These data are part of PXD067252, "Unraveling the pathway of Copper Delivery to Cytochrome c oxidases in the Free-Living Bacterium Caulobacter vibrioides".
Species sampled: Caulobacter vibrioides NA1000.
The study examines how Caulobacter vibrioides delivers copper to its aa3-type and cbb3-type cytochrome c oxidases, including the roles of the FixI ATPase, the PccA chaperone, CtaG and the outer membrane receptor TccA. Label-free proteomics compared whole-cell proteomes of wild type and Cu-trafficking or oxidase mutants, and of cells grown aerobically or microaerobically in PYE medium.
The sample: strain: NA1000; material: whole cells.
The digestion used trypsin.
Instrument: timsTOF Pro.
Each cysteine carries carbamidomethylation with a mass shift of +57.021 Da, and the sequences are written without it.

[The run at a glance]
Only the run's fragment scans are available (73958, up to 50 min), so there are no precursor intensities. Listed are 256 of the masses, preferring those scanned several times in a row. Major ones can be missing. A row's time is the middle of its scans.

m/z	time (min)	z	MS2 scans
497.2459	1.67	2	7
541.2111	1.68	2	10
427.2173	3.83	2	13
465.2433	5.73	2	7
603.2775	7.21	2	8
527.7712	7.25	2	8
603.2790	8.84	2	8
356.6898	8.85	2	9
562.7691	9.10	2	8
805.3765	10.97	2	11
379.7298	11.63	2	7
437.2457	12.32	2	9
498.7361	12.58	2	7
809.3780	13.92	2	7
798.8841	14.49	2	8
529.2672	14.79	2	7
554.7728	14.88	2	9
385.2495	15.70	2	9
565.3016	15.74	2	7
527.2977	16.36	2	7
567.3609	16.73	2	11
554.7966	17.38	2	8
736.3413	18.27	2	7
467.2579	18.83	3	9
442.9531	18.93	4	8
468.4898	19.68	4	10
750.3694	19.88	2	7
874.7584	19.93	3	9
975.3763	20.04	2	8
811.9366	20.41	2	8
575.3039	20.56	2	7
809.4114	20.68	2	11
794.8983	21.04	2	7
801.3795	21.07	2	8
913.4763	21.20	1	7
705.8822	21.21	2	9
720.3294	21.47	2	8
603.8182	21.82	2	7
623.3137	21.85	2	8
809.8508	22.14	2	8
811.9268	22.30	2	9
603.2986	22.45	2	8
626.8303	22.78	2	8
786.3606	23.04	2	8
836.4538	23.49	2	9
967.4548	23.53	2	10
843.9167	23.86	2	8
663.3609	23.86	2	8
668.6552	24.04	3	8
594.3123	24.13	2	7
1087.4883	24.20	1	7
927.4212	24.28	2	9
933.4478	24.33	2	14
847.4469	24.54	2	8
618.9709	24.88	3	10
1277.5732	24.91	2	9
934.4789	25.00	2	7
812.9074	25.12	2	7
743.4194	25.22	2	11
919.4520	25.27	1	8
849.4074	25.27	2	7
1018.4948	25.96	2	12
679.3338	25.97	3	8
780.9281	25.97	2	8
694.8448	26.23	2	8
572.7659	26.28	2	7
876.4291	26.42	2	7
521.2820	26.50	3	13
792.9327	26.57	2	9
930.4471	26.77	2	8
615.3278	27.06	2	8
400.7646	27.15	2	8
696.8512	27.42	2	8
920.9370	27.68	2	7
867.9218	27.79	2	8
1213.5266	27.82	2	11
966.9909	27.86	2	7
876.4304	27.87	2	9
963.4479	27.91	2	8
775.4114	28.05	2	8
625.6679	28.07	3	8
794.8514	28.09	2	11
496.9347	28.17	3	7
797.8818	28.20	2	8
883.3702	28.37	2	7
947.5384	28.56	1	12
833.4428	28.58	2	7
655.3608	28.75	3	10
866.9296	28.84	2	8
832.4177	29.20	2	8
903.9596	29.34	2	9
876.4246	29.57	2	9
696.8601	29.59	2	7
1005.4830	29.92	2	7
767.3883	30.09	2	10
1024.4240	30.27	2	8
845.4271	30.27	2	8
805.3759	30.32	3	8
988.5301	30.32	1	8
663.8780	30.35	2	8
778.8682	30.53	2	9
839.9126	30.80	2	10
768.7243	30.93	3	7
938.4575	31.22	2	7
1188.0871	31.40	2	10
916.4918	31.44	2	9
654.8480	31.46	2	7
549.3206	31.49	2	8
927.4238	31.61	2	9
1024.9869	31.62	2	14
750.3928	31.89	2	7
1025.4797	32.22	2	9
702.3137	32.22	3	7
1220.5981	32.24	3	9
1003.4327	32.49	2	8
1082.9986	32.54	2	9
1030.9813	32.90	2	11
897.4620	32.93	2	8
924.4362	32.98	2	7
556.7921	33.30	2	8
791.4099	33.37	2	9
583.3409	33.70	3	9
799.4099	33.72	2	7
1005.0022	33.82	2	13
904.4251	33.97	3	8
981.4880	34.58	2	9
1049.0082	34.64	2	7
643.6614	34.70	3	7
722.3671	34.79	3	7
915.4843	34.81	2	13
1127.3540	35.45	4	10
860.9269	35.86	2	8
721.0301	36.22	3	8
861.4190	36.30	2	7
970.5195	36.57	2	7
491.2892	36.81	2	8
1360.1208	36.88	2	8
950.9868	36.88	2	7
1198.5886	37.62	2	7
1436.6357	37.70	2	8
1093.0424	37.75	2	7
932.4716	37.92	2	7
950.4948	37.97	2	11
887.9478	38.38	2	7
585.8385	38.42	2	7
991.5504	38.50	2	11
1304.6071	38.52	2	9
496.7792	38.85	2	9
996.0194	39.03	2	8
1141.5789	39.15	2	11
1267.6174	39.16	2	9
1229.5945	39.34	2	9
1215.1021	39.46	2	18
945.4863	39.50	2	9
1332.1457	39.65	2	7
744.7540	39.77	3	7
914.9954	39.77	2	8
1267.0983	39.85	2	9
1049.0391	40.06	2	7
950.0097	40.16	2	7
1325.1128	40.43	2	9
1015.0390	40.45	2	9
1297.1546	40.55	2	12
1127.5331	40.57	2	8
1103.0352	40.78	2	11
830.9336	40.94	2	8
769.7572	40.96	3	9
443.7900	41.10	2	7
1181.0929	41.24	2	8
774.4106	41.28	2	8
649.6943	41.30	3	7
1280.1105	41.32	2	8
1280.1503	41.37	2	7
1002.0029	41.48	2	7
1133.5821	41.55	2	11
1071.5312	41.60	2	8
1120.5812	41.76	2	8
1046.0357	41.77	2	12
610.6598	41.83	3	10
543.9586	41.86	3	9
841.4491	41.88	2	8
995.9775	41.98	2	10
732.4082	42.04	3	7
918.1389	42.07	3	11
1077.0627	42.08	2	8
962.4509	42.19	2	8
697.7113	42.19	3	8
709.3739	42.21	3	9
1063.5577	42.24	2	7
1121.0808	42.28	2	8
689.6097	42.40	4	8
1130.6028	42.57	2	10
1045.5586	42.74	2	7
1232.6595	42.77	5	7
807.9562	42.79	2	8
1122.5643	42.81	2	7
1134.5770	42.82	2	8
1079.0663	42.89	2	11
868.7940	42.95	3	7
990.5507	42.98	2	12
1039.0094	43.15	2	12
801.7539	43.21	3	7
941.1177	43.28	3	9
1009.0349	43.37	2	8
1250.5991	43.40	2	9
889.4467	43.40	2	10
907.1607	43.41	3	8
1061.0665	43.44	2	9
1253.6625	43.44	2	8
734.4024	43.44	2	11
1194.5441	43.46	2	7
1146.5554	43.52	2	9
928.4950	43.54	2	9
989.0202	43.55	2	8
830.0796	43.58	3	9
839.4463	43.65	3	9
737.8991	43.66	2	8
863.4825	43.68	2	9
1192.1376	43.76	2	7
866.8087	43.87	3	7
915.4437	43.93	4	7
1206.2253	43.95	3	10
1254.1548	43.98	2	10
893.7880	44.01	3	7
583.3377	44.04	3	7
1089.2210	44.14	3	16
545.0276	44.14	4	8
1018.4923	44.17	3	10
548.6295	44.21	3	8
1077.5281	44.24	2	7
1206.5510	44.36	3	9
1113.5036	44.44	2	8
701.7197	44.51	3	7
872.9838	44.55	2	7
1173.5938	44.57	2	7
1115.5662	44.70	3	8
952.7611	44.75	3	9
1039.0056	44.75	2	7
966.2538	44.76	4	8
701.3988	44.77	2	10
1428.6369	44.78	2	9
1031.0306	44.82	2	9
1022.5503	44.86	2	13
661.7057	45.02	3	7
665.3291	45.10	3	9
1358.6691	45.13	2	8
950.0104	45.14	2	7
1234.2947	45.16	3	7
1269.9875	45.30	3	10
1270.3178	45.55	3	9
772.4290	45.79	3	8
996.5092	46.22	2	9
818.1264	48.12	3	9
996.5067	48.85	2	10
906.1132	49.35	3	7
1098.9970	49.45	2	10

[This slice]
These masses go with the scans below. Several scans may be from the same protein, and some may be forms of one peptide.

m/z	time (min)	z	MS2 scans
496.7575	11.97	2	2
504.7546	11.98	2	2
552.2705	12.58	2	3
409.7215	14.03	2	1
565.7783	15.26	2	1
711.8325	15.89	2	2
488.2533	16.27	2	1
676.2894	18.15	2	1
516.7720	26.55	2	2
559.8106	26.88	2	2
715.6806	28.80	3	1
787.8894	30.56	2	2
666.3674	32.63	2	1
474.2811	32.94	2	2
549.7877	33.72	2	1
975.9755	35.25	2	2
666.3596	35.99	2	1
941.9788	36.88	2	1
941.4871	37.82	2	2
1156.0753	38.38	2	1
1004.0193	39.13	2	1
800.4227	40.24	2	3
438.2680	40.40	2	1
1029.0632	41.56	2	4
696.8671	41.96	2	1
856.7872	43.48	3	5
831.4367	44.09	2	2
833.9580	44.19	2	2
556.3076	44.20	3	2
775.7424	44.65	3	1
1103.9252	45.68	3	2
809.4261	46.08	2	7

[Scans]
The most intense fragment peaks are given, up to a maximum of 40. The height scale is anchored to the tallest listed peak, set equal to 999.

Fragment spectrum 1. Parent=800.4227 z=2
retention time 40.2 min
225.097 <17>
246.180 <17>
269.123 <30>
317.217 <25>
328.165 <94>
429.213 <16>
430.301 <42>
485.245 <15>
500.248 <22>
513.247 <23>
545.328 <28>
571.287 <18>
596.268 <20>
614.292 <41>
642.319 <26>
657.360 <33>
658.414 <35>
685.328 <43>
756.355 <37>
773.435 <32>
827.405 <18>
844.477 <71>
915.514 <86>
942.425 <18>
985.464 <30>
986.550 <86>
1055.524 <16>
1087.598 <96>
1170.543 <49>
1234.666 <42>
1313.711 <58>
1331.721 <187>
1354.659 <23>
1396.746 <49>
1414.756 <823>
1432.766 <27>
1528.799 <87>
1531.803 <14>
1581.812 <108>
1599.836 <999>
Best match: ANT(-18.01)PFTAAADIDLAVK
Confidence: high, 85%
Alternatives: other, very low, 15%
What each peak is: y2 = 246.180, b3 = 269.123, y3 = 317.217, internal-T(-18.01)PF = 328.165, internal-T(-18.01)PFT = 429.213, y4 = 430.301, b5 = 513.247, y5 = 545.328, b6 = 614.292, y13-18^2 = 657.360, y6 = 658.414, b7 = 685.328, y7 = 773.435, b9 = 827.405, y8 = 844.477, y9 = 915.514, b10 = 942.425, y10 = 986.550, b11 = 1055.524, y11 = 1087.598, b12 = 1170.543, y12 = 1234.666, y13-18 = 1313.711, y13 = 1331.721, b14 = 1354.659, y14-18 = 1396.746, y14 = 1414.756, y15 = 1528.799, p = 1599.836

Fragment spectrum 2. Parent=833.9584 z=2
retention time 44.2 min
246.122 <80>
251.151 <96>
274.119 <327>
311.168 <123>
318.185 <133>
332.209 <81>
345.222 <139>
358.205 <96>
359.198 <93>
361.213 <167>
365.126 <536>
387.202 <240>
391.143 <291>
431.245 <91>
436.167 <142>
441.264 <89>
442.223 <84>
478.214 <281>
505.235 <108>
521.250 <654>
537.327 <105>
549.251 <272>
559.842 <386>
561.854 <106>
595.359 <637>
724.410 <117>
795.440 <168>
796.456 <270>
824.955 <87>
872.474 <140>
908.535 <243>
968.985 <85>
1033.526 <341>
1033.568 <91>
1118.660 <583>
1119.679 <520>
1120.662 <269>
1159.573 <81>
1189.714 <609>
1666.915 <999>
Best match: GFCLAPLLAEHLVAR
Confidence: very high, 99%
What each peak is: internal-HL = 251.151, y3 = 345.222, b3 = 365.126, b4 = 478.214, b5 = 549.251, y10^2 = 559.842, y5 = 595.359, y6 = 724.410, y7 = 795.440, y14-18^2 = 796.456, p-18^2 = 824.955, b8 = 872.474, y8 = 908.535, y10 = 1118.660, y11 = 1189.714, p = 1666.915

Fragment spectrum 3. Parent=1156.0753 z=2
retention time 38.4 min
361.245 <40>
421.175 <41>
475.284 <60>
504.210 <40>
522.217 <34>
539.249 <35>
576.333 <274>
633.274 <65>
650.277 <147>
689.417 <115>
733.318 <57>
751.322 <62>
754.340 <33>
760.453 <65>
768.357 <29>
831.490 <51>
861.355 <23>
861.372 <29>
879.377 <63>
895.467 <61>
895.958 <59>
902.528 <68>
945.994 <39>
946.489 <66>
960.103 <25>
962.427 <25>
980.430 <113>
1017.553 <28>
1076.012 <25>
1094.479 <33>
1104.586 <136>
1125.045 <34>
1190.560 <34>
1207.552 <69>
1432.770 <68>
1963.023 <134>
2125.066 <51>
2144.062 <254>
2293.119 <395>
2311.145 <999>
Best match: DAYATQTQTGGLSDAAALTNTLK
Confidence: very high, 99%
What each peak is: y3 = 361.245, b4 = 421.175, y4 = 475.284, b5-18 = 504.210, b5 = 522.217, y5 = 576.333, b6 = 650.277, y6 = 689.417, b7-18 = 733.318, b7 = 751.322, y7 = 760.453, y8 = 831.490, b8-18 = 861.372, b8 = 879.377, y18^2 = 895.467, y9 = 902.528, y19^2 = 945.994, y19^2 iso1 = 946.489, b9-18 = 962.427, b9 = 980.430, y10 = 1017.553, b11 = 1094.479, y11 = 1104.586, b12 = 1207.552, y15 = 1432.770, y21 = 2125.066, p = 2311.145

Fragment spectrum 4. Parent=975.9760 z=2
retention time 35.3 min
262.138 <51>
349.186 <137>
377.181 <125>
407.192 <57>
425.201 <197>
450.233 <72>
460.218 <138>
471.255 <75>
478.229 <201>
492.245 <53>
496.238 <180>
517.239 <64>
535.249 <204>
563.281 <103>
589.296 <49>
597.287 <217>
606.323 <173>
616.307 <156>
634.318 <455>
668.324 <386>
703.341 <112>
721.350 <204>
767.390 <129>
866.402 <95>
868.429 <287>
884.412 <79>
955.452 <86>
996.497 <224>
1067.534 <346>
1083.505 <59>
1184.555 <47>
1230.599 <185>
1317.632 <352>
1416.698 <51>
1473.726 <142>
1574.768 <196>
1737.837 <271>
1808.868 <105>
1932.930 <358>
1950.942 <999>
Best match: AAAYTGVSYAQTVATAYDK
Confidence: very high, 99%
What each peak is: y2 = 262.138, a4 = 349.186, b4 = 377.181, y3-18 = 407.192, y3 = 425.201, a5 = 450.233, b5-18 = 460.218, b5 = 478.229, y4 = 496.238, b6-18 = 517.239, b6 = 535.249, y5 = 597.287, a7 = 606.323, b7-18 = 616.307, b7 = 634.318, y6 = 668.324, b8-18 = 703.341, b8 = 721.350, y7 = 767.390, b9-18 = 866.402, b9 = 884.412, b10 = 955.452, y9 = 996.497, y10 = 1067.534, b11 = 1083.505, b12 = 1184.555, y11 = 1230.599, y12 = 1317.632, y13 = 1416.698, y14 = 1473.726, y15 = 1574.768, y16 = 1737.837, y17 = 1808.868, p = 1950.942

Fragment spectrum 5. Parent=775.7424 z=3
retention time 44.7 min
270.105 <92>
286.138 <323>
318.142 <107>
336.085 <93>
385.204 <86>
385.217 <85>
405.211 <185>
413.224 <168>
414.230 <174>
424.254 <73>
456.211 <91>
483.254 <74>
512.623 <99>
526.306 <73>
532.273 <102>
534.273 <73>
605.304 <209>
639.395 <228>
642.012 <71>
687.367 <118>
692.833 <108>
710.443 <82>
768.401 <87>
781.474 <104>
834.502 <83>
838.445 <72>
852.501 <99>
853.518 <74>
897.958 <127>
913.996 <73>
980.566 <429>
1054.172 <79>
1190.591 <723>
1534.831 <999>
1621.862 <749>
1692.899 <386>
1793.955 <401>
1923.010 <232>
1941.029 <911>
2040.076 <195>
Best match: GDLVFTASPQETVGAAAALLHTR
Confidence: very high, 99%
What each peak is: b3 = 286.138, b4 = 385.204, y3 = 413.224, internal-PQET = 456.211, y4 = 526.306, b5 = 532.273, y5 = 639.395, y6 = 710.443, y7 = 781.474, y8-18 = 834.502, y17-17^2 = 838.445, y8 = 852.501, y10 = 980.566, y15 = 1534.831, y16 = 1621.862, y17 = 1692.899, y18 = 1793.955, y19-18 = 1923.010, y19 = 1941.029, y20 = 2040.076

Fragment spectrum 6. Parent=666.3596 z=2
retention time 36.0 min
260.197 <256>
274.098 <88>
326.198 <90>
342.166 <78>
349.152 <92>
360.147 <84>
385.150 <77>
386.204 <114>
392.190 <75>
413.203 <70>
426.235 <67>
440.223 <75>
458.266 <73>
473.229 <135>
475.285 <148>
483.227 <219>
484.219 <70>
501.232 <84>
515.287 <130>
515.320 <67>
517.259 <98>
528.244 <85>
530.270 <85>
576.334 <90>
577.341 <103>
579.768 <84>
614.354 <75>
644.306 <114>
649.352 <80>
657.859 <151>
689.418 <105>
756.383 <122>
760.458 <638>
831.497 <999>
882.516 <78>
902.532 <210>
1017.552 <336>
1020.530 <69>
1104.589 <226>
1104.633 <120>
Relative to scan 3, the neutral mass is about 979.43 Da lighter. The peaks in common include that scan's y4, y5, y6, y7, y8, y9, y10 and y11.
Best match: GGLSDAAALTNTLK
Confidence: very high, 99%
What each peak is: y2 = 260.197, y4-17 = 458.266, y4 = 475.285, b6-18 = 483.227, b6 = 501.232, y5 = 576.334, p-17^2 = 657.859, y6 = 689.418, b9 = 756.383, y7 = 760.458, y8 = 831.497, y9 = 902.532, y10 = 1017.552, y11 = 1104.589

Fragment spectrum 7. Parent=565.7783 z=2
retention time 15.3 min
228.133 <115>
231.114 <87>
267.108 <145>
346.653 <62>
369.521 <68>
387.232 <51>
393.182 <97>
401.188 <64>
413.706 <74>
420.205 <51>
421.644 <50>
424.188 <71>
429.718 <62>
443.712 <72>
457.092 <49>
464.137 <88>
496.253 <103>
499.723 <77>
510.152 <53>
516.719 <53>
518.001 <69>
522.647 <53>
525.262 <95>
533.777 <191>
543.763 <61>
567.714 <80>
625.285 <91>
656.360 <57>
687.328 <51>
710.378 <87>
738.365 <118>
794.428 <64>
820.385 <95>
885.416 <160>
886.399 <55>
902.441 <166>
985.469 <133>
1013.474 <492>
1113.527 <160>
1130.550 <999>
Best match: TKEHEIM(+15.99)QV
Confidence: very high, 99%
What each peak is: y2-18 = 228.133, y3 = 393.182, b4 = 496.253, b7 = 885.416, b8 = 1013.474, p = 1130.550

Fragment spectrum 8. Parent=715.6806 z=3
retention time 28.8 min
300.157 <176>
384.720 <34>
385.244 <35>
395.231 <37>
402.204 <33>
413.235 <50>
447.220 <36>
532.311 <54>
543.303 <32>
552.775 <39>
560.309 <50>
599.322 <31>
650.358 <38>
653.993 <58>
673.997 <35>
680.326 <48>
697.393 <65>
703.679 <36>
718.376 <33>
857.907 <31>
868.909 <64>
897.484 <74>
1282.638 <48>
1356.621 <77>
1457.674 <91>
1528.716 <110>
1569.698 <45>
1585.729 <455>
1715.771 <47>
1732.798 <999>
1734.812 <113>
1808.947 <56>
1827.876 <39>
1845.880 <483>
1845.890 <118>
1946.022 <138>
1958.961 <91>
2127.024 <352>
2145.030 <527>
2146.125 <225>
Best match: EGLLFGATHDRDDTQTNVR
Confidence: very high, 99%
What each peak is: b3 = 300.157, a4 = 385.244, b4-18 = 395.231, b4 = 413.235, a5 = 532.311, y9^2 = 552.775, b5 = 560.309, b6-18 = 599.322, y6 = 718.376, y15-18^2 = 857.907, y11 = 1356.621, y12 = 1457.674, b14 = 1528.716, y14 = 1585.729, y15-17 = 1715.771, y15 = 1732.798, y16-18 = 1827.876, y16 = 1845.880, y17 = 1958.961, p = 2145.030
Probably mixed in: TVHGALATLNDGVEAPRPAEK (3+), giving b7 = 650.358, y6 = 697.393, y8 = 897.484, y12 = 1282.638, y18 = 1808.947

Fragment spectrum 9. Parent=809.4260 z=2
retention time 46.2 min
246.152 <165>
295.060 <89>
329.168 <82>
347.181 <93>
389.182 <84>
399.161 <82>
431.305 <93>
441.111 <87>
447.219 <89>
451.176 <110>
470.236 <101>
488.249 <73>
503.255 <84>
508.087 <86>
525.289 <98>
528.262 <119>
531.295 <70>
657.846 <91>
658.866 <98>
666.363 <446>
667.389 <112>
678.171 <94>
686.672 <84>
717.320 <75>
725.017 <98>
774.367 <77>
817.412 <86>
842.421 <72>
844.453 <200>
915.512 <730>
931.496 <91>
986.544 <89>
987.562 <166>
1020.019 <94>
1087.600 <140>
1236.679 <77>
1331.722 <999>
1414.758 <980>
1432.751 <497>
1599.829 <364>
Against scan 1, the neutral mass is about 18.01 Da heavier. Shared peaks include that scan's y9, y10, y11 and y13. Shifted by that mass: scan 1's y14 to 1432.751.
Best match: ANTPFTAAADIDLAVK
Confidence: high, 90%
What each peak is: internal-PFTAA = 488.249, y13-17^2 = 657.846, y13^2 = 666.363, b8 = 774.367, y9 = 915.512, y10 = 986.544, y11 = 1087.600, y13 = 1331.722, y14-18 = 1414.758, y14 = 1432.751

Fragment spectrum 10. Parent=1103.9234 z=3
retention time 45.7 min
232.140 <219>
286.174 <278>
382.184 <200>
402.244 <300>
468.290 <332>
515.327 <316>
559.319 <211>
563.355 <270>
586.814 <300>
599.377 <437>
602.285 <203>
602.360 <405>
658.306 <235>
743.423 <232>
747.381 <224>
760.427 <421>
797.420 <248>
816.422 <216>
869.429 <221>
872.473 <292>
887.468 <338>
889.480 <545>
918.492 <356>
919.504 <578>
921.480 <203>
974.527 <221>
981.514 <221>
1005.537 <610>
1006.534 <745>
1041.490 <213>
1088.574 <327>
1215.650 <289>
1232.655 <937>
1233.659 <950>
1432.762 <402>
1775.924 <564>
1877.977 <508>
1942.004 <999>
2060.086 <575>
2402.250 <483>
Best match: IATVTLGSFGAATIDSSALTTVNLSGTGTSLGIGR
Confidence: high, 90%
What each peak is: y2 = 232.140, b3 = 286.174, y4 = 402.244, y5 = 515.327, b6 = 599.377, y6 = 602.360, b8 = 743.423, y8 = 760.427, b9-18 = 872.473, y10 = 918.492, y11 = 1005.537, y11 iso1 = 1006.534, y13-17 = 1215.650, y13 = 1232.655, y13 iso1 = 1233.659, y15 = 1432.762, b20 = 1877.977, b22-18 = 2060.086, y26-18 = 2402.250

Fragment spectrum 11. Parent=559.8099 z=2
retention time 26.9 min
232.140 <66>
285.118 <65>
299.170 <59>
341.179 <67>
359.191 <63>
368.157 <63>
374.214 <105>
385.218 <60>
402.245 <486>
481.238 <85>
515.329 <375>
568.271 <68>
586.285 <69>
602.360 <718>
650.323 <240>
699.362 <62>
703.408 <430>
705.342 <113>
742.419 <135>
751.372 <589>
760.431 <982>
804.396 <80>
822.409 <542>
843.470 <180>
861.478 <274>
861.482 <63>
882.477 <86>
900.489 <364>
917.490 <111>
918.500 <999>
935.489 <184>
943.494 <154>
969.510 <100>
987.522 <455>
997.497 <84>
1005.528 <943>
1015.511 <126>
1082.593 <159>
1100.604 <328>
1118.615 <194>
Against scan 10, this peptide measures about 2191.14 Da lighter. Shared peaks include that scan's y2, y4, y5, y6, y8, y10 and y11.
Best match: LSGTGTSLGIGR
Confidence: very high, 99%
What each peak is: y2 = 232.140, b4-18 = 341.179, b4 = 359.191, y4-17 = 385.218, y4 = 402.245, y5 = 515.329, b7-18 = 586.285, y6 = 602.360, b8-18 = 699.362, y7 = 703.408, y8-18 = 742.419, y8 = 760.431, y9-18 = 843.470, y9 = 861.478, y10-18 = 900.489, y10 = 918.500, y11-18 = 987.522, y11 = 1005.528, p = 1118.615

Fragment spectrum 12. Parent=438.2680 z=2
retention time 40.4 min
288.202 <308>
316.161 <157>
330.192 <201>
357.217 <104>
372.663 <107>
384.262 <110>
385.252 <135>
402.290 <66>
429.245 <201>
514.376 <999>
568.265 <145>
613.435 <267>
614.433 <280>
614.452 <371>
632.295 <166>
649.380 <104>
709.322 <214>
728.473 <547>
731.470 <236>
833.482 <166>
Best match: FDVILLR
Confidence: high, 90%
What each peak is: y2 = 288.202, y3-17 = 384.262, y4 = 514.376, y5 = 613.435, y6 = 728.473

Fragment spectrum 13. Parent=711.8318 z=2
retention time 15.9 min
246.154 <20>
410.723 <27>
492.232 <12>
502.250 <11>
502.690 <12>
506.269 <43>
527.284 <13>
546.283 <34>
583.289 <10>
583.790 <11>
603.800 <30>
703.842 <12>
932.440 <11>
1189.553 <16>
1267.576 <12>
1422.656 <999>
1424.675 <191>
Best match: not identified

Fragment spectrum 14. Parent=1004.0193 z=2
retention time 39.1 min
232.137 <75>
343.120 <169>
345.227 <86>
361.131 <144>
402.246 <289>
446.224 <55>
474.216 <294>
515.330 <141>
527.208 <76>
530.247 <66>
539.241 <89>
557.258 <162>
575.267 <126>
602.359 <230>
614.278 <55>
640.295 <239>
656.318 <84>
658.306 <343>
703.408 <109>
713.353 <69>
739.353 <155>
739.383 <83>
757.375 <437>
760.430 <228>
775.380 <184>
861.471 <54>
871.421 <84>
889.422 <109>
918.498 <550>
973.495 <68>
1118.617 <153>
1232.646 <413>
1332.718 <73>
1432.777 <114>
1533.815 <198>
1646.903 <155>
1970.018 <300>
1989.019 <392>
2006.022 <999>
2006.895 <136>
Against scan 11, this peptide measures about 888.42 Da heavier. The peaks in common include that scan's y2, y4, y5, y6, y7, y8, y9 and y10.
Best match: DSSALTTVNLSGTGTSLGIGR
Confidence: very high, 99%
What each peak is: y2 = 232.137, b4-18 = 343.120, y3 = 345.227, b4 = 361.131, y4 = 402.246, a5 = 446.224, b5 = 474.216, y5 = 515.330, b6-18 = 557.258, b6 = 575.267, y6 = 602.359, b7-18 = 658.306, y7 = 703.408, b8-18 = 757.375, y8 = 760.430, b8 = 775.380, y9 = 861.471, b9-18 = 871.421, b9 = 889.422, y10 = 918.498, y12 = 1118.617, y13 = 1232.646, y15 = 1432.777, y16 = 1533.815, y17 = 1646.903

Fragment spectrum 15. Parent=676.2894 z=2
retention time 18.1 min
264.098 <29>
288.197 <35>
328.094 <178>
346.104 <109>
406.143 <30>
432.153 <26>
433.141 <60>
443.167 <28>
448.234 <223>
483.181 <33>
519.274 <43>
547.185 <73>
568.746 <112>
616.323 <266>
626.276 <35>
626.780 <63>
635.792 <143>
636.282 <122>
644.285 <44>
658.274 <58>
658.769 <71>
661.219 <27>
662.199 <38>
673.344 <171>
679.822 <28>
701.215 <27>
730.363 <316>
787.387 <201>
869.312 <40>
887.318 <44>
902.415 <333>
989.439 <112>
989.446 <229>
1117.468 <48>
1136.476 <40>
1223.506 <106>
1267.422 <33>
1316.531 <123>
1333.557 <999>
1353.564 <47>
Best match: no reliable match

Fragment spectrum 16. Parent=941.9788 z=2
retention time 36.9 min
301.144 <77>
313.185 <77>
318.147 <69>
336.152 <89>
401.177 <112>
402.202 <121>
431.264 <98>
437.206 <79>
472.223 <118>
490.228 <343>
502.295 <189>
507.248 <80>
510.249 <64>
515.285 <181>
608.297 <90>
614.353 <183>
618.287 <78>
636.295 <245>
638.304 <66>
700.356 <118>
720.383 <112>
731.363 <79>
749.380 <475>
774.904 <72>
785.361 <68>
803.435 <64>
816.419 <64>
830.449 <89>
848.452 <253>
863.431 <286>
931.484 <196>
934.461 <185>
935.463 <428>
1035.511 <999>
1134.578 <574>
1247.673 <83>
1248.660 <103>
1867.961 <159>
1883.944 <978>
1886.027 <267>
Best match: AYTTAQLVTAYTN(-17.03)ANLGK
Confidence: moderate, 70%
Alternatives: other, very low, 30%
What each peak is: internal-AQL = 313.185, b3-18 = 318.147, b3 = 336.152, y4 = 431.264, b4 = 437.206, b5-18 = 490.228, y5 = 502.295, b6-18 = 618.287, b6 = 636.295, y7 = 700.356, b7-18 = 731.363, b7 = 749.380, y16-17^2 = 816.419, b8-18 = 830.449, b8 = 848.452, y8 = 863.431, b9-18 = 931.484, y9 = 934.461, y10 = 1035.511, y11 = 1134.578, y12 = 1247.673

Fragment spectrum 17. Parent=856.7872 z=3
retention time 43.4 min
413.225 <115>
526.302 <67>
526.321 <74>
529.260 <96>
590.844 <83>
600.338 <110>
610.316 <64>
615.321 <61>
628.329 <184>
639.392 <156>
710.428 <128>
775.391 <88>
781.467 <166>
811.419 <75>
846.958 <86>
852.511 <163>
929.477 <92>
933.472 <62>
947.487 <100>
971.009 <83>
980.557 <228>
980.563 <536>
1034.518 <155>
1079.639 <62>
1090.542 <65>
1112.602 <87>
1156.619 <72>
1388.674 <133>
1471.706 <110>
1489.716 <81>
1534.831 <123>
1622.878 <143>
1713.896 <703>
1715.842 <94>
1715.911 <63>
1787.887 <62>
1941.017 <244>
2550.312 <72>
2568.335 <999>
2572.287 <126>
Relative to scan 5, the neutral mass is about 243.13 Da heavier. Shared peaks include scan 5's y4, y5, y6, y7, y8, y10, y15 and y19. Shifted by that mass: scan 5's b3 to 529.260 (b5 here), b4 to 628.329 (b6 here), b5 to 775.391 (b7 here).
Best match: DKGDLVFTASPQETVGAAAALLHTR
Confidence: very high, 99%
What each peak is: y3 = 413.225, y4 = 526.302, b5 = 529.260, y12^2 = 590.844, a6 = 600.338, b6-18 = 610.316, b6 = 628.329, y5 = 639.392, y6 = 710.428, b7 = 775.391, y7 = 781.467, y17^2 = 846.958, y8 = 852.511, b9-18 = 929.477, b9 = 947.487, y19^2 = 971.009, y10 = 980.563, b10 = 1034.518, y11 = 1079.639, b13 = 1388.674, b14-18 = 1471.706, b14 = 1489.716, y15 = 1534.831, b18 = 1787.887, y19 = 1941.017, p = 2568.335

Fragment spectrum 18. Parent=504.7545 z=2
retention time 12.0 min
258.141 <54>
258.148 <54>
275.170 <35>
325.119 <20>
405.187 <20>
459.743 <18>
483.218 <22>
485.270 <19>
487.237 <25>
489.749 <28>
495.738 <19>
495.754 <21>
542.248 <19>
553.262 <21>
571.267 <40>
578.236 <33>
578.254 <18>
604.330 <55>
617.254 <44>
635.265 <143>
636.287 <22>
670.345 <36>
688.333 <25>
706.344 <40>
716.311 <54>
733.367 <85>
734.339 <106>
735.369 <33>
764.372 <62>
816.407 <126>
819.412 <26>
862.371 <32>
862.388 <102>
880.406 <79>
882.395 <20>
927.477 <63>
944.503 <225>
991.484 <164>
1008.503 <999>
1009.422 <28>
Best match: KM(+15.99)ETEVQK
Confidence: very high, 99%
What each peak is: y2-17 = 258.148, y2 = 275.170, b3 = 405.187, y4-18 = 485.270, p-18^2 = 495.754, b5-64 = 571.267, y5 = 604.330, b5-18 = 617.254, b5 = 635.265, a6 = 706.344, y6 = 733.367, b6 = 734.339, y7-64 = 816.407, b7 = 862.388, y7 = 880.406, p = 1008.503

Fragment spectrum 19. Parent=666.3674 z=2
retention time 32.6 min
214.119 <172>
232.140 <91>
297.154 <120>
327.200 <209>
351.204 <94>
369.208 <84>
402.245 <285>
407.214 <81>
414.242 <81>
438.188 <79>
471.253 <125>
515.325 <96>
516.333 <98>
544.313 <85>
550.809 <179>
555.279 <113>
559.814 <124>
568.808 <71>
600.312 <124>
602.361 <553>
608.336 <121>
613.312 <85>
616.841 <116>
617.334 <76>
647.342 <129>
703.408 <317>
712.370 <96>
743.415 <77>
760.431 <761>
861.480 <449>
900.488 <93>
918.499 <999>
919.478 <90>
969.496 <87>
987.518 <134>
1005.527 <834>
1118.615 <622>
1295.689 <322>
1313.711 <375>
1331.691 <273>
Against scan 11, the neutral mass is about 213.12 Da heavier. The peaks in common include that scan's y4, y5, y6, y7, y8, y9, y10 and y11.
Best match: VNLSGTGTSLGIGR
Confidence: very high, 99%
What each peak is: b2 = 214.119, y2 = 232.140, b3 = 327.200, y4 = 402.245, b4 = 414.242, b5 = 471.253, y5 = 515.325, y12-18^2 = 550.809, b6-17 = 555.279, y12^2 = 559.814, y6 = 602.361, y13^2 = 616.841, y7 = 703.408, b8-18 = 712.370, y8-17 = 743.415, y8 = 760.431, y9 = 861.480, y10-18 = 900.488, y10 = 918.499, b11-18 = 969.496, b11 = 987.518, y11 = 1005.527, y12 = 1118.615

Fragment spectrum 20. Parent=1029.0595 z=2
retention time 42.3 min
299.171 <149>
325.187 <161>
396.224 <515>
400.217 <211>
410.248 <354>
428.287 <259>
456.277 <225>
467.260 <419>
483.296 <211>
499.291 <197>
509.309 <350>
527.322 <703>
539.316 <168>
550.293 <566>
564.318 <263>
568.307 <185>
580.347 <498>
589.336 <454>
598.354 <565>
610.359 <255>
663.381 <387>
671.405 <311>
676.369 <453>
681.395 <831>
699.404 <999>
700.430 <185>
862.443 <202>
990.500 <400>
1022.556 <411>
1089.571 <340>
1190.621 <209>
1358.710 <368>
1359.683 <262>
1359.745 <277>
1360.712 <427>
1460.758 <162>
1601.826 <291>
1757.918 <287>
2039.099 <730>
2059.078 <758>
Best match: LSVGVAATPATVQWSPMTLK
Confidence: very high, 99%
What each peak is: internal-GVAA = 299.171, internal-ATVQ = 400.217, a5 = 428.287, b5 = 456.277, b6-18 = 509.309, b6 = 527.322, b7-18 = 580.347, y5 = 589.336, b7 = 598.354, a8 = 671.405, y6 = 676.369, b8-18 = 681.395, b8 = 699.404, y7 = 862.443, y8 = 990.500, y9 = 1089.571, y10 = 1190.621, y12 = 1358.710, y15 = 1601.826, y17 = 1757.918

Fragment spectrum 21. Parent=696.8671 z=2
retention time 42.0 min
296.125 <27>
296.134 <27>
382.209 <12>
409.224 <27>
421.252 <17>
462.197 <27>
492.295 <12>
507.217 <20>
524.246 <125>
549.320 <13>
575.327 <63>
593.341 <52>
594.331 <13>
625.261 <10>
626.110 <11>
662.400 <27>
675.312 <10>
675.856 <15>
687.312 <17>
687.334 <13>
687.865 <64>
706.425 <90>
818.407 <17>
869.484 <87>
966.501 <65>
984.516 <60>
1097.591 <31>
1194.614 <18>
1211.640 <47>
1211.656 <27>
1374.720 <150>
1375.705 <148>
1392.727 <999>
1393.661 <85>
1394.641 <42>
Best match: no peptide assigned

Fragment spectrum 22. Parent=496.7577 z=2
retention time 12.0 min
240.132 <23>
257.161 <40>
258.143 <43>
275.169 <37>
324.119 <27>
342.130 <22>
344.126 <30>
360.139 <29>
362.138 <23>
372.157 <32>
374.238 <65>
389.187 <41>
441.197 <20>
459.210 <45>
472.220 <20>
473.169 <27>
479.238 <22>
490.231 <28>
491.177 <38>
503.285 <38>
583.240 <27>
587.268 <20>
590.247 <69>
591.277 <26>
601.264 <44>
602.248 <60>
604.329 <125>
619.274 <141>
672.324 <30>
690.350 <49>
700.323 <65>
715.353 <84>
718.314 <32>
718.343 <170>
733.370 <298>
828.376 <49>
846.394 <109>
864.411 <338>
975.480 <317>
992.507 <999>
Relative to scan 18, the neutral mass is about 15.99 Da lighter. Shared peaks include scan 18's y2, y5 and y6. Moved by the same mass: scan 18's b3 to 389.187, b5 to 619.274, b6 to 718.343, b7 to 846.394, y7 to 864.411.
Best match: KMETEVQK
Confidence: very high, 99%
What each peak is: y2-18 = 257.161, y2-17 = 258.143, y2 = 275.169, internal-ETE-18 = 342.130, internal-MET-18 = 344.126, internal-ETE = 360.139, internal-MET = 362.138, b3-17 = 372.157, y3 = 374.238, b3 = 389.187, internal-ETEV = 459.210, b4-18 = 472.220, b4 = 490.231, internal-METE = 491.177, y4 = 503.285, a5 = 591.277, b5-18 = 601.264, b5-17 = 602.248, y5 = 604.329, b5 = 619.274, a6 = 690.350, b6-18 = 700.323, y6-18 = 715.353, b6 = 718.343, y6 = 733.370, b7 = 846.394, y7 = 864.411, p = 992.507

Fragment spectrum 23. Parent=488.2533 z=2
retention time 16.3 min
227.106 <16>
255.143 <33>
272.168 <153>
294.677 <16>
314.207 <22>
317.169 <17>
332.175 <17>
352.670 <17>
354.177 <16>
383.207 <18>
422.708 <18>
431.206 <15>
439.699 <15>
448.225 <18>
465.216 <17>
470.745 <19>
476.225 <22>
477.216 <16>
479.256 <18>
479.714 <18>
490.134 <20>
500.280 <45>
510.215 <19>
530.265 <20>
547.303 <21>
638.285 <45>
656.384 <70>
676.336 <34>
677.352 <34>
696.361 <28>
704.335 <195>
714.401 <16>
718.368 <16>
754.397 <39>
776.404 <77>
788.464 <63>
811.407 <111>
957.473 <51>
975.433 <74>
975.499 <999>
Best match: FGDRVEPR
Confidence: high, 90%
What each peak is: y2-17 = 255.143, y2 = 272.168, b6^2 = 352.670, y3-18 = 383.207, b4 = 476.225, y4 = 500.280, y5 = 656.384, a6 = 676.336, b6 = 704.335, y7-17 = 811.407, p = 975.499

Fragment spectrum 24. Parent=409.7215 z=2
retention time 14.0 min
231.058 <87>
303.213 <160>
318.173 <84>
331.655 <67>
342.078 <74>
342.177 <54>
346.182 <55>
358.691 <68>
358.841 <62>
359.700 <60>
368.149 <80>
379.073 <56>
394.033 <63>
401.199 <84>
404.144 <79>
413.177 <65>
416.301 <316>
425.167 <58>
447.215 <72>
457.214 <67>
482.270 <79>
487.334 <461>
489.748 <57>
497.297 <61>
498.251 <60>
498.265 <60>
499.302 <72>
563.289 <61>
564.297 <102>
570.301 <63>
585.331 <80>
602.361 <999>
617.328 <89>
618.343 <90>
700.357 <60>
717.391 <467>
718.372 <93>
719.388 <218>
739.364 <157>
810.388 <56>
Best match: TDDAIKR
Confidence: very high, 99%
What each peak is: y2 = 303.213, y3 = 416.301, y4 = 487.334, y5-17 = 585.331, y5 = 602.361, y6-17 = 700.357, y6 = 717.391

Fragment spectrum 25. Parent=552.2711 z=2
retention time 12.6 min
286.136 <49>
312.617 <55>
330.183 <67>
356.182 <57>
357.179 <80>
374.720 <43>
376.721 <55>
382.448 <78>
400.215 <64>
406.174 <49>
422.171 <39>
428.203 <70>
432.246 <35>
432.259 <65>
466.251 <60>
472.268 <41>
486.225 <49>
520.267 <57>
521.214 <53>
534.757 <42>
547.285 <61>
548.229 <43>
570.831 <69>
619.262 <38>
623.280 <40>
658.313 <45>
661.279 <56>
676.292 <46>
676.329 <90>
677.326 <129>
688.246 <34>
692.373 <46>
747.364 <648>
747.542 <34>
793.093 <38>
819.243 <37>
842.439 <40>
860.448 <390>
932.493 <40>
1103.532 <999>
Best match: DGAIAEDERK
Confidence: very high, 99%
What each peak is: b4 = 357.179, y3 = 432.259, y8^2 = 466.251, y4 = 547.285, y5-18 = 658.313, y5 = 676.329, y6 = 747.364, y7-18 = 842.439, y7 = 860.448, p = 1103.532

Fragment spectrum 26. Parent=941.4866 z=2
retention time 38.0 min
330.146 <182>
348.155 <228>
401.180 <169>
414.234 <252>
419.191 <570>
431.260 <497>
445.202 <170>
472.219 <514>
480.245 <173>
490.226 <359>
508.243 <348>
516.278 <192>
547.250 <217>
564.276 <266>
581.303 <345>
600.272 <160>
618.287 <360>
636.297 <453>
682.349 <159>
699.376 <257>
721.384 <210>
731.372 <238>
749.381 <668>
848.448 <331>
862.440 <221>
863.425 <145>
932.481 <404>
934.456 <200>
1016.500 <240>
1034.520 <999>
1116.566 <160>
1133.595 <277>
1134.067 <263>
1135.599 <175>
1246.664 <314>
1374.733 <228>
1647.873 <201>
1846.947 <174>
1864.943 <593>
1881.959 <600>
Best match: AYTTAQLVTAYT(-18.01)NANLGK
Confidence: very low, 35%
Alternatives: other, moderate, 65%
What each peak is: y4-17 = 414.234, b4-18 = 419.191, y4 = 431.260, a5 = 480.245, b5-18 = 490.226, b5 = 508.243, b6-18 = 618.287, b6 = 636.297, y7-17 = 682.349, y7 = 699.376, a7 = 721.384, b7-18 = 731.372, b7 = 749.381, b8 = 848.448, y8 = 862.440, p-18^2 = 932.481, y10 = 1034.520, y11-17 = 1116.566, y11 = 1133.595, y12 = 1246.664, y13 = 1374.733, y16 = 1647.873, p = 1881.959

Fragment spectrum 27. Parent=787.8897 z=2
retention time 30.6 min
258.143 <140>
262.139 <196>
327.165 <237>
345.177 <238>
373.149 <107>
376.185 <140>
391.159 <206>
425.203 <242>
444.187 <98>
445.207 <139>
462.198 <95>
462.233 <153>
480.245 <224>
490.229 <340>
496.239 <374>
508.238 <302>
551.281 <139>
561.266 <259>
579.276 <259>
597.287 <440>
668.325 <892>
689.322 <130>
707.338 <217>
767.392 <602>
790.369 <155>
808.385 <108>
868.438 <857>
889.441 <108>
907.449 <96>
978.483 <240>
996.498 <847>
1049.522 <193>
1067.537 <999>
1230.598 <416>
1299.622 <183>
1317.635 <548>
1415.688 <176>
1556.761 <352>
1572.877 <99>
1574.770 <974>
Compared with scan 4, the neutral mass is about 376.17 Da lighter. Recurring here: that scan's y4, y5, y6, y7, y9, y10, y11 and y12. Shifted by that mass: that scan's b7 to 258.143 (b3 here), b8 to 345.177 (b4 here), b9 to 508.238 (b5 here), b10 to 579.276 (b6 here), b11 to 707.338 (b7 here).
Best match: TGVSYAQTVATAYDK
Confidence: very high, 99%
What each peak is: b3 = 258.143, y2 = 262.139, b4-18 = 327.165, b4 = 345.177, y3 = 425.203, a5 = 480.245, b5-18 = 490.229, y4 = 496.239, b5 = 508.238, a6 = 551.281, b6-18 = 561.266, b6 = 579.276, y5 = 597.287, y6 = 668.325, b7-18 = 689.322, b7 = 707.338, y7 = 767.392, b8-18 = 790.369, b8 = 808.385, y8 = 868.438, b9-18 = 889.441, b9 = 907.449, b10 = 978.483, y9 = 996.498, y10-18 = 1049.522, y10 = 1067.537, y11 = 1230.598, y12-18 = 1299.622, y12 = 1317.635, p = 1574.770

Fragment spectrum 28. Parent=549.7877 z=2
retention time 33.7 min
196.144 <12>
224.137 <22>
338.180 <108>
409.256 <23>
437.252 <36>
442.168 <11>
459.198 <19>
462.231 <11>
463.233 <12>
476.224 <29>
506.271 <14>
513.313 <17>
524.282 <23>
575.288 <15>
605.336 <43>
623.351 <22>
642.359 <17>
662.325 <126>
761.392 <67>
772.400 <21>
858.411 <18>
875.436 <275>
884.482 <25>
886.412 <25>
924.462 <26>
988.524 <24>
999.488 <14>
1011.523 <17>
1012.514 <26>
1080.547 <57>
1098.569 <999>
Best match: none found

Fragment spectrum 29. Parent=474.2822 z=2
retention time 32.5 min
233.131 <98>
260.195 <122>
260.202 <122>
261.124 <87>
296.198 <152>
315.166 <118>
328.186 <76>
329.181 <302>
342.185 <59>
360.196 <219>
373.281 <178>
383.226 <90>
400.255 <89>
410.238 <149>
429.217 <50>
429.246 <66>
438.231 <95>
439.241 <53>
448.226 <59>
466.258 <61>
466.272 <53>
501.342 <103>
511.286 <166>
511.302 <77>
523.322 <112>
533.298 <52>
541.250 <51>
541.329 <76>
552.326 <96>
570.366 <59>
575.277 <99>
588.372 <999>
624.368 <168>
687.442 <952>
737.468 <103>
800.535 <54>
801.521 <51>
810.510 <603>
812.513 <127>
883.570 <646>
Best match: M(+15.99)LVSQILK
Confidence: very high, 99%
What each peak is: a2 = 233.131, y2 = 260.195, b2 = 261.124, b3-64 = 296.198, internal-VSQ = 315.166, internal-SQI = 329.181, b3-18 = 342.185, b3 = 360.196, y3 = 373.281, b4-64 = 383.226, b4-18 = 429.217, y4 = 501.342, b5-64 = 511.286, y5-18 = 570.366, b5 = 575.277, y5 = 588.372, b6-64 = 624.368, y6 = 687.442, y7 = 800.535

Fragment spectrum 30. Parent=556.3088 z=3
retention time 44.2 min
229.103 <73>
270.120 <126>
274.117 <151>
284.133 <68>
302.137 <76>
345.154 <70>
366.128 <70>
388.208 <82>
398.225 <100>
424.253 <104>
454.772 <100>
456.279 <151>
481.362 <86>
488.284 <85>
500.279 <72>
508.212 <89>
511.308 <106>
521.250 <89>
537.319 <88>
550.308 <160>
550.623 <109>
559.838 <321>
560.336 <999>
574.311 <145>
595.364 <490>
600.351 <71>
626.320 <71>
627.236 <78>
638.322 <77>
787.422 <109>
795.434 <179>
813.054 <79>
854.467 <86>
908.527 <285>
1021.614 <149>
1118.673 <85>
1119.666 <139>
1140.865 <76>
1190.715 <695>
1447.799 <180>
The same neutral mass as scan 2, at another charge and at about the same time. Shared peaks include that scan's y5, y7, y8, y10 and y10^2.
Best match: GFCLAPLLAEHLVAR
Confidence: high, 90%
What each peak is: y7^2 = 398.225, y8^2 = 454.772, y9^2 = 511.308, p-18^3 = 550.308, p-17^3 = 550.623, y10^2 = 559.838, y5 = 595.364, y7 = 795.434, b8-18 = 854.467, y8 = 908.527, y9 = 1021.614, y10 = 1118.673

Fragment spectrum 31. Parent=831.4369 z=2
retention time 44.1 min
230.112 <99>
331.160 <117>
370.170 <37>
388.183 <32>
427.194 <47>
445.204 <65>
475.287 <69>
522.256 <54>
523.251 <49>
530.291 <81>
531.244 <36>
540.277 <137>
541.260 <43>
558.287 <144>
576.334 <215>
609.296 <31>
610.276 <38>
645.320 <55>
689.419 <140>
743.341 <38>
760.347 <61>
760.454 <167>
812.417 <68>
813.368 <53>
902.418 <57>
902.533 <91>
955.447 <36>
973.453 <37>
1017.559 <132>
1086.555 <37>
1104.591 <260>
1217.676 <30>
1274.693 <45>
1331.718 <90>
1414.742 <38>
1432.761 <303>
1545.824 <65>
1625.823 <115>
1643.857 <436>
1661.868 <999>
Against scan 6, this peptide measures about 330.15 Da heavier. Recurring here: scan 6's y4, y5, y6, y7, y9, y10 and y11.
Best match: TQTGGLSDAAALTNTLK
Confidence: very high, 99%
What each peak is: b2 = 230.112, b3 = 331.160, b4-18 = 370.170, b4 = 388.183, b5-18 = 427.194, b5 = 445.204, y4 = 475.287, a6 = 530.291, b6-18 = 540.277, b6-17 = 541.260, b6 = 558.287, y5 = 576.334, b7 = 645.320, y6 = 689.419, b8 = 760.347, y7 = 760.454, b9-18 = 813.368, b10 = 902.418, y9 = 902.533, b11-18 = 955.447, b11 = 973.453, y10 = 1017.559, y11 = 1104.591, y12 = 1217.676, y13 = 1274.693, y14 = 1331.718, y15-18 = 1414.742, y15 = 1432.761, p = 1661.868

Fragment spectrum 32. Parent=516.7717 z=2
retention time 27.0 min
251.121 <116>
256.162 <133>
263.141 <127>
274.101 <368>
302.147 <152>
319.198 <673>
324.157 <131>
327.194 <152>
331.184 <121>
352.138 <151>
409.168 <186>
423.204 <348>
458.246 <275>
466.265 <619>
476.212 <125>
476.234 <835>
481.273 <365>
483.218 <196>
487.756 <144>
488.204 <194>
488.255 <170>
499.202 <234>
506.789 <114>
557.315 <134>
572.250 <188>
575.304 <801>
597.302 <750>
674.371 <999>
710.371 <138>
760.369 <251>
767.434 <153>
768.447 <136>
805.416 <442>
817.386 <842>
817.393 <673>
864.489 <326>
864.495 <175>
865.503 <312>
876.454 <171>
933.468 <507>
Best match: VGAMVVVDDK
Confidence: very high, 99%
What each peak is: b5 = 458.246, y4 = 476.234, b6 = 557.315, y5 = 575.304, y6 = 674.371, y7 = 805.416, y8 = 876.454, y9 = 933.468
Probably mixed in: SEGYMFTAK (2+), giving y3 = 319.198, y4 = 466.265, y6 = 760.369, y7 = 817.393

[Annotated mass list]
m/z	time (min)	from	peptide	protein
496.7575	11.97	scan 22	KMETEVQK	frr
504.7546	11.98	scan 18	KM(+15.99)ETEVQK	frr
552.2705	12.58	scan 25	DGAIAEDERK	frr
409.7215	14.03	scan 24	TDDAIKR	frr
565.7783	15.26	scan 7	TKEHEIM(+15.99)QV	frr
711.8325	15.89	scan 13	no label	-
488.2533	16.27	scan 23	FGDRVEPR	Aspartyl protease (A0A0H3CDY0)
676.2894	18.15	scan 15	no label	-
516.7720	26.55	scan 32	VGAMVVVDDK	CBS domain containing protein (A0A0H3CBA0)
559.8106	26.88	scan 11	LSGTGTSLGIGR	rsaA
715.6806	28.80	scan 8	EGLLFGATHDRDDTQTNVR	mnmC
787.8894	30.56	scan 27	TGVSYAQTVATAYDK	rsaA
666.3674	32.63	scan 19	VNLSGTGTSLGIGR	rsaA
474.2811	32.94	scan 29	M(+15.99)LVSQILK	CBS domain containing protein (A0A0H3CBA0)
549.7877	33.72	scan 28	no label	-
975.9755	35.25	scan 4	AAAYTGVSYAQTVATAYDK	rsaA
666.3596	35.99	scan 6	GGLSDAAALTNTLK	rsaA
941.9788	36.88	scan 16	AYTTAQLVTAYTN(-17.03)ANLGK (uncertain)	rsaA, if the peptide is right
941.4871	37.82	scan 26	AYTTAQLVTAYT(-18.01)NANLGK (only a guess)	rsaA, if the peptide is right
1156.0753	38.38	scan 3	DAYATQTQTGGLSDAAALTNTLK	rsaA
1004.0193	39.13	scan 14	DSSALTTVNLSGTGTSLGIGR	rsaA
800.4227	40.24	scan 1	ANT(-18.01)PFTAAADIDLAVK	rsaA
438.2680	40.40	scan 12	FDVILLR	protein-glutamate O-methyltransferase (A0A0H3CBZ1)
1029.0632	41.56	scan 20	LSVGVAATPATVQWSPMTLK	Aspartyl protease (A0A0H3CDY0)
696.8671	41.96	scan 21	no label	-
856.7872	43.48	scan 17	DKGDLVFTASPQETVGAAAALLHTR	CBS domain containing protein (A0A0H3CBA0)
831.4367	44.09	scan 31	TQTGGLSDAAALTNTLK	rsaA
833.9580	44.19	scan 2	GFCLAPLLAEHLVAR	mnmC
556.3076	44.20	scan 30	GFCLAPLLAEHLVAR	mnmC
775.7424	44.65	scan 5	GDLVFTASPQETVGAAAALLHTR	CBS domain containing protein (A0A0H3CBA0)
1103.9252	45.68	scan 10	IATVTLGSFGAATIDSSALTTVNLSGTGTSLGIGR	rsaA
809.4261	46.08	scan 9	ANTPFTAAADIDLAVK	rsaA

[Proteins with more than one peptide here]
- Scans 1, 3, 4, 6, 9, 10, 11, 14, 19, 27 and 31: 10 peptides of S-layer protein (rsaA, P35828). These scans cover residues 30-52, 124-142, 178-193 and 495-529 of its 1026 residues. Scans 16 and 26 may belong here too.
- Scans 2, 8 and 30: 2 peptides of tRNA 5-methylaminomethyl-2-thiouridine biosynthesis bifunctional protein MnmC (mnmC, Q9AA58). These scans cover residues 468-486 and 547-561 of its 591 residues.
- Scans 5, 17, 29 and 32: 4 peptides of CBS domain containing protein (CCNA_02709, A0A0H3CBA0). These scans cover residues 1-33 and 35-44 of its 143 residues.
- Scans 7, 18, 22, 24 and 25: 4 peptides of Ribosome-recycling factor (frr, B8GWS0). These scans cover residues 148-165, 167-173 and 180-188 of its 188 residues.
- Scans 20 and 23: 2 peptides of Aspartyl protease (CCNA_03098, A0A0H3CDY0). These scans cover residues 49-56 and 170-189 of its 316 residues.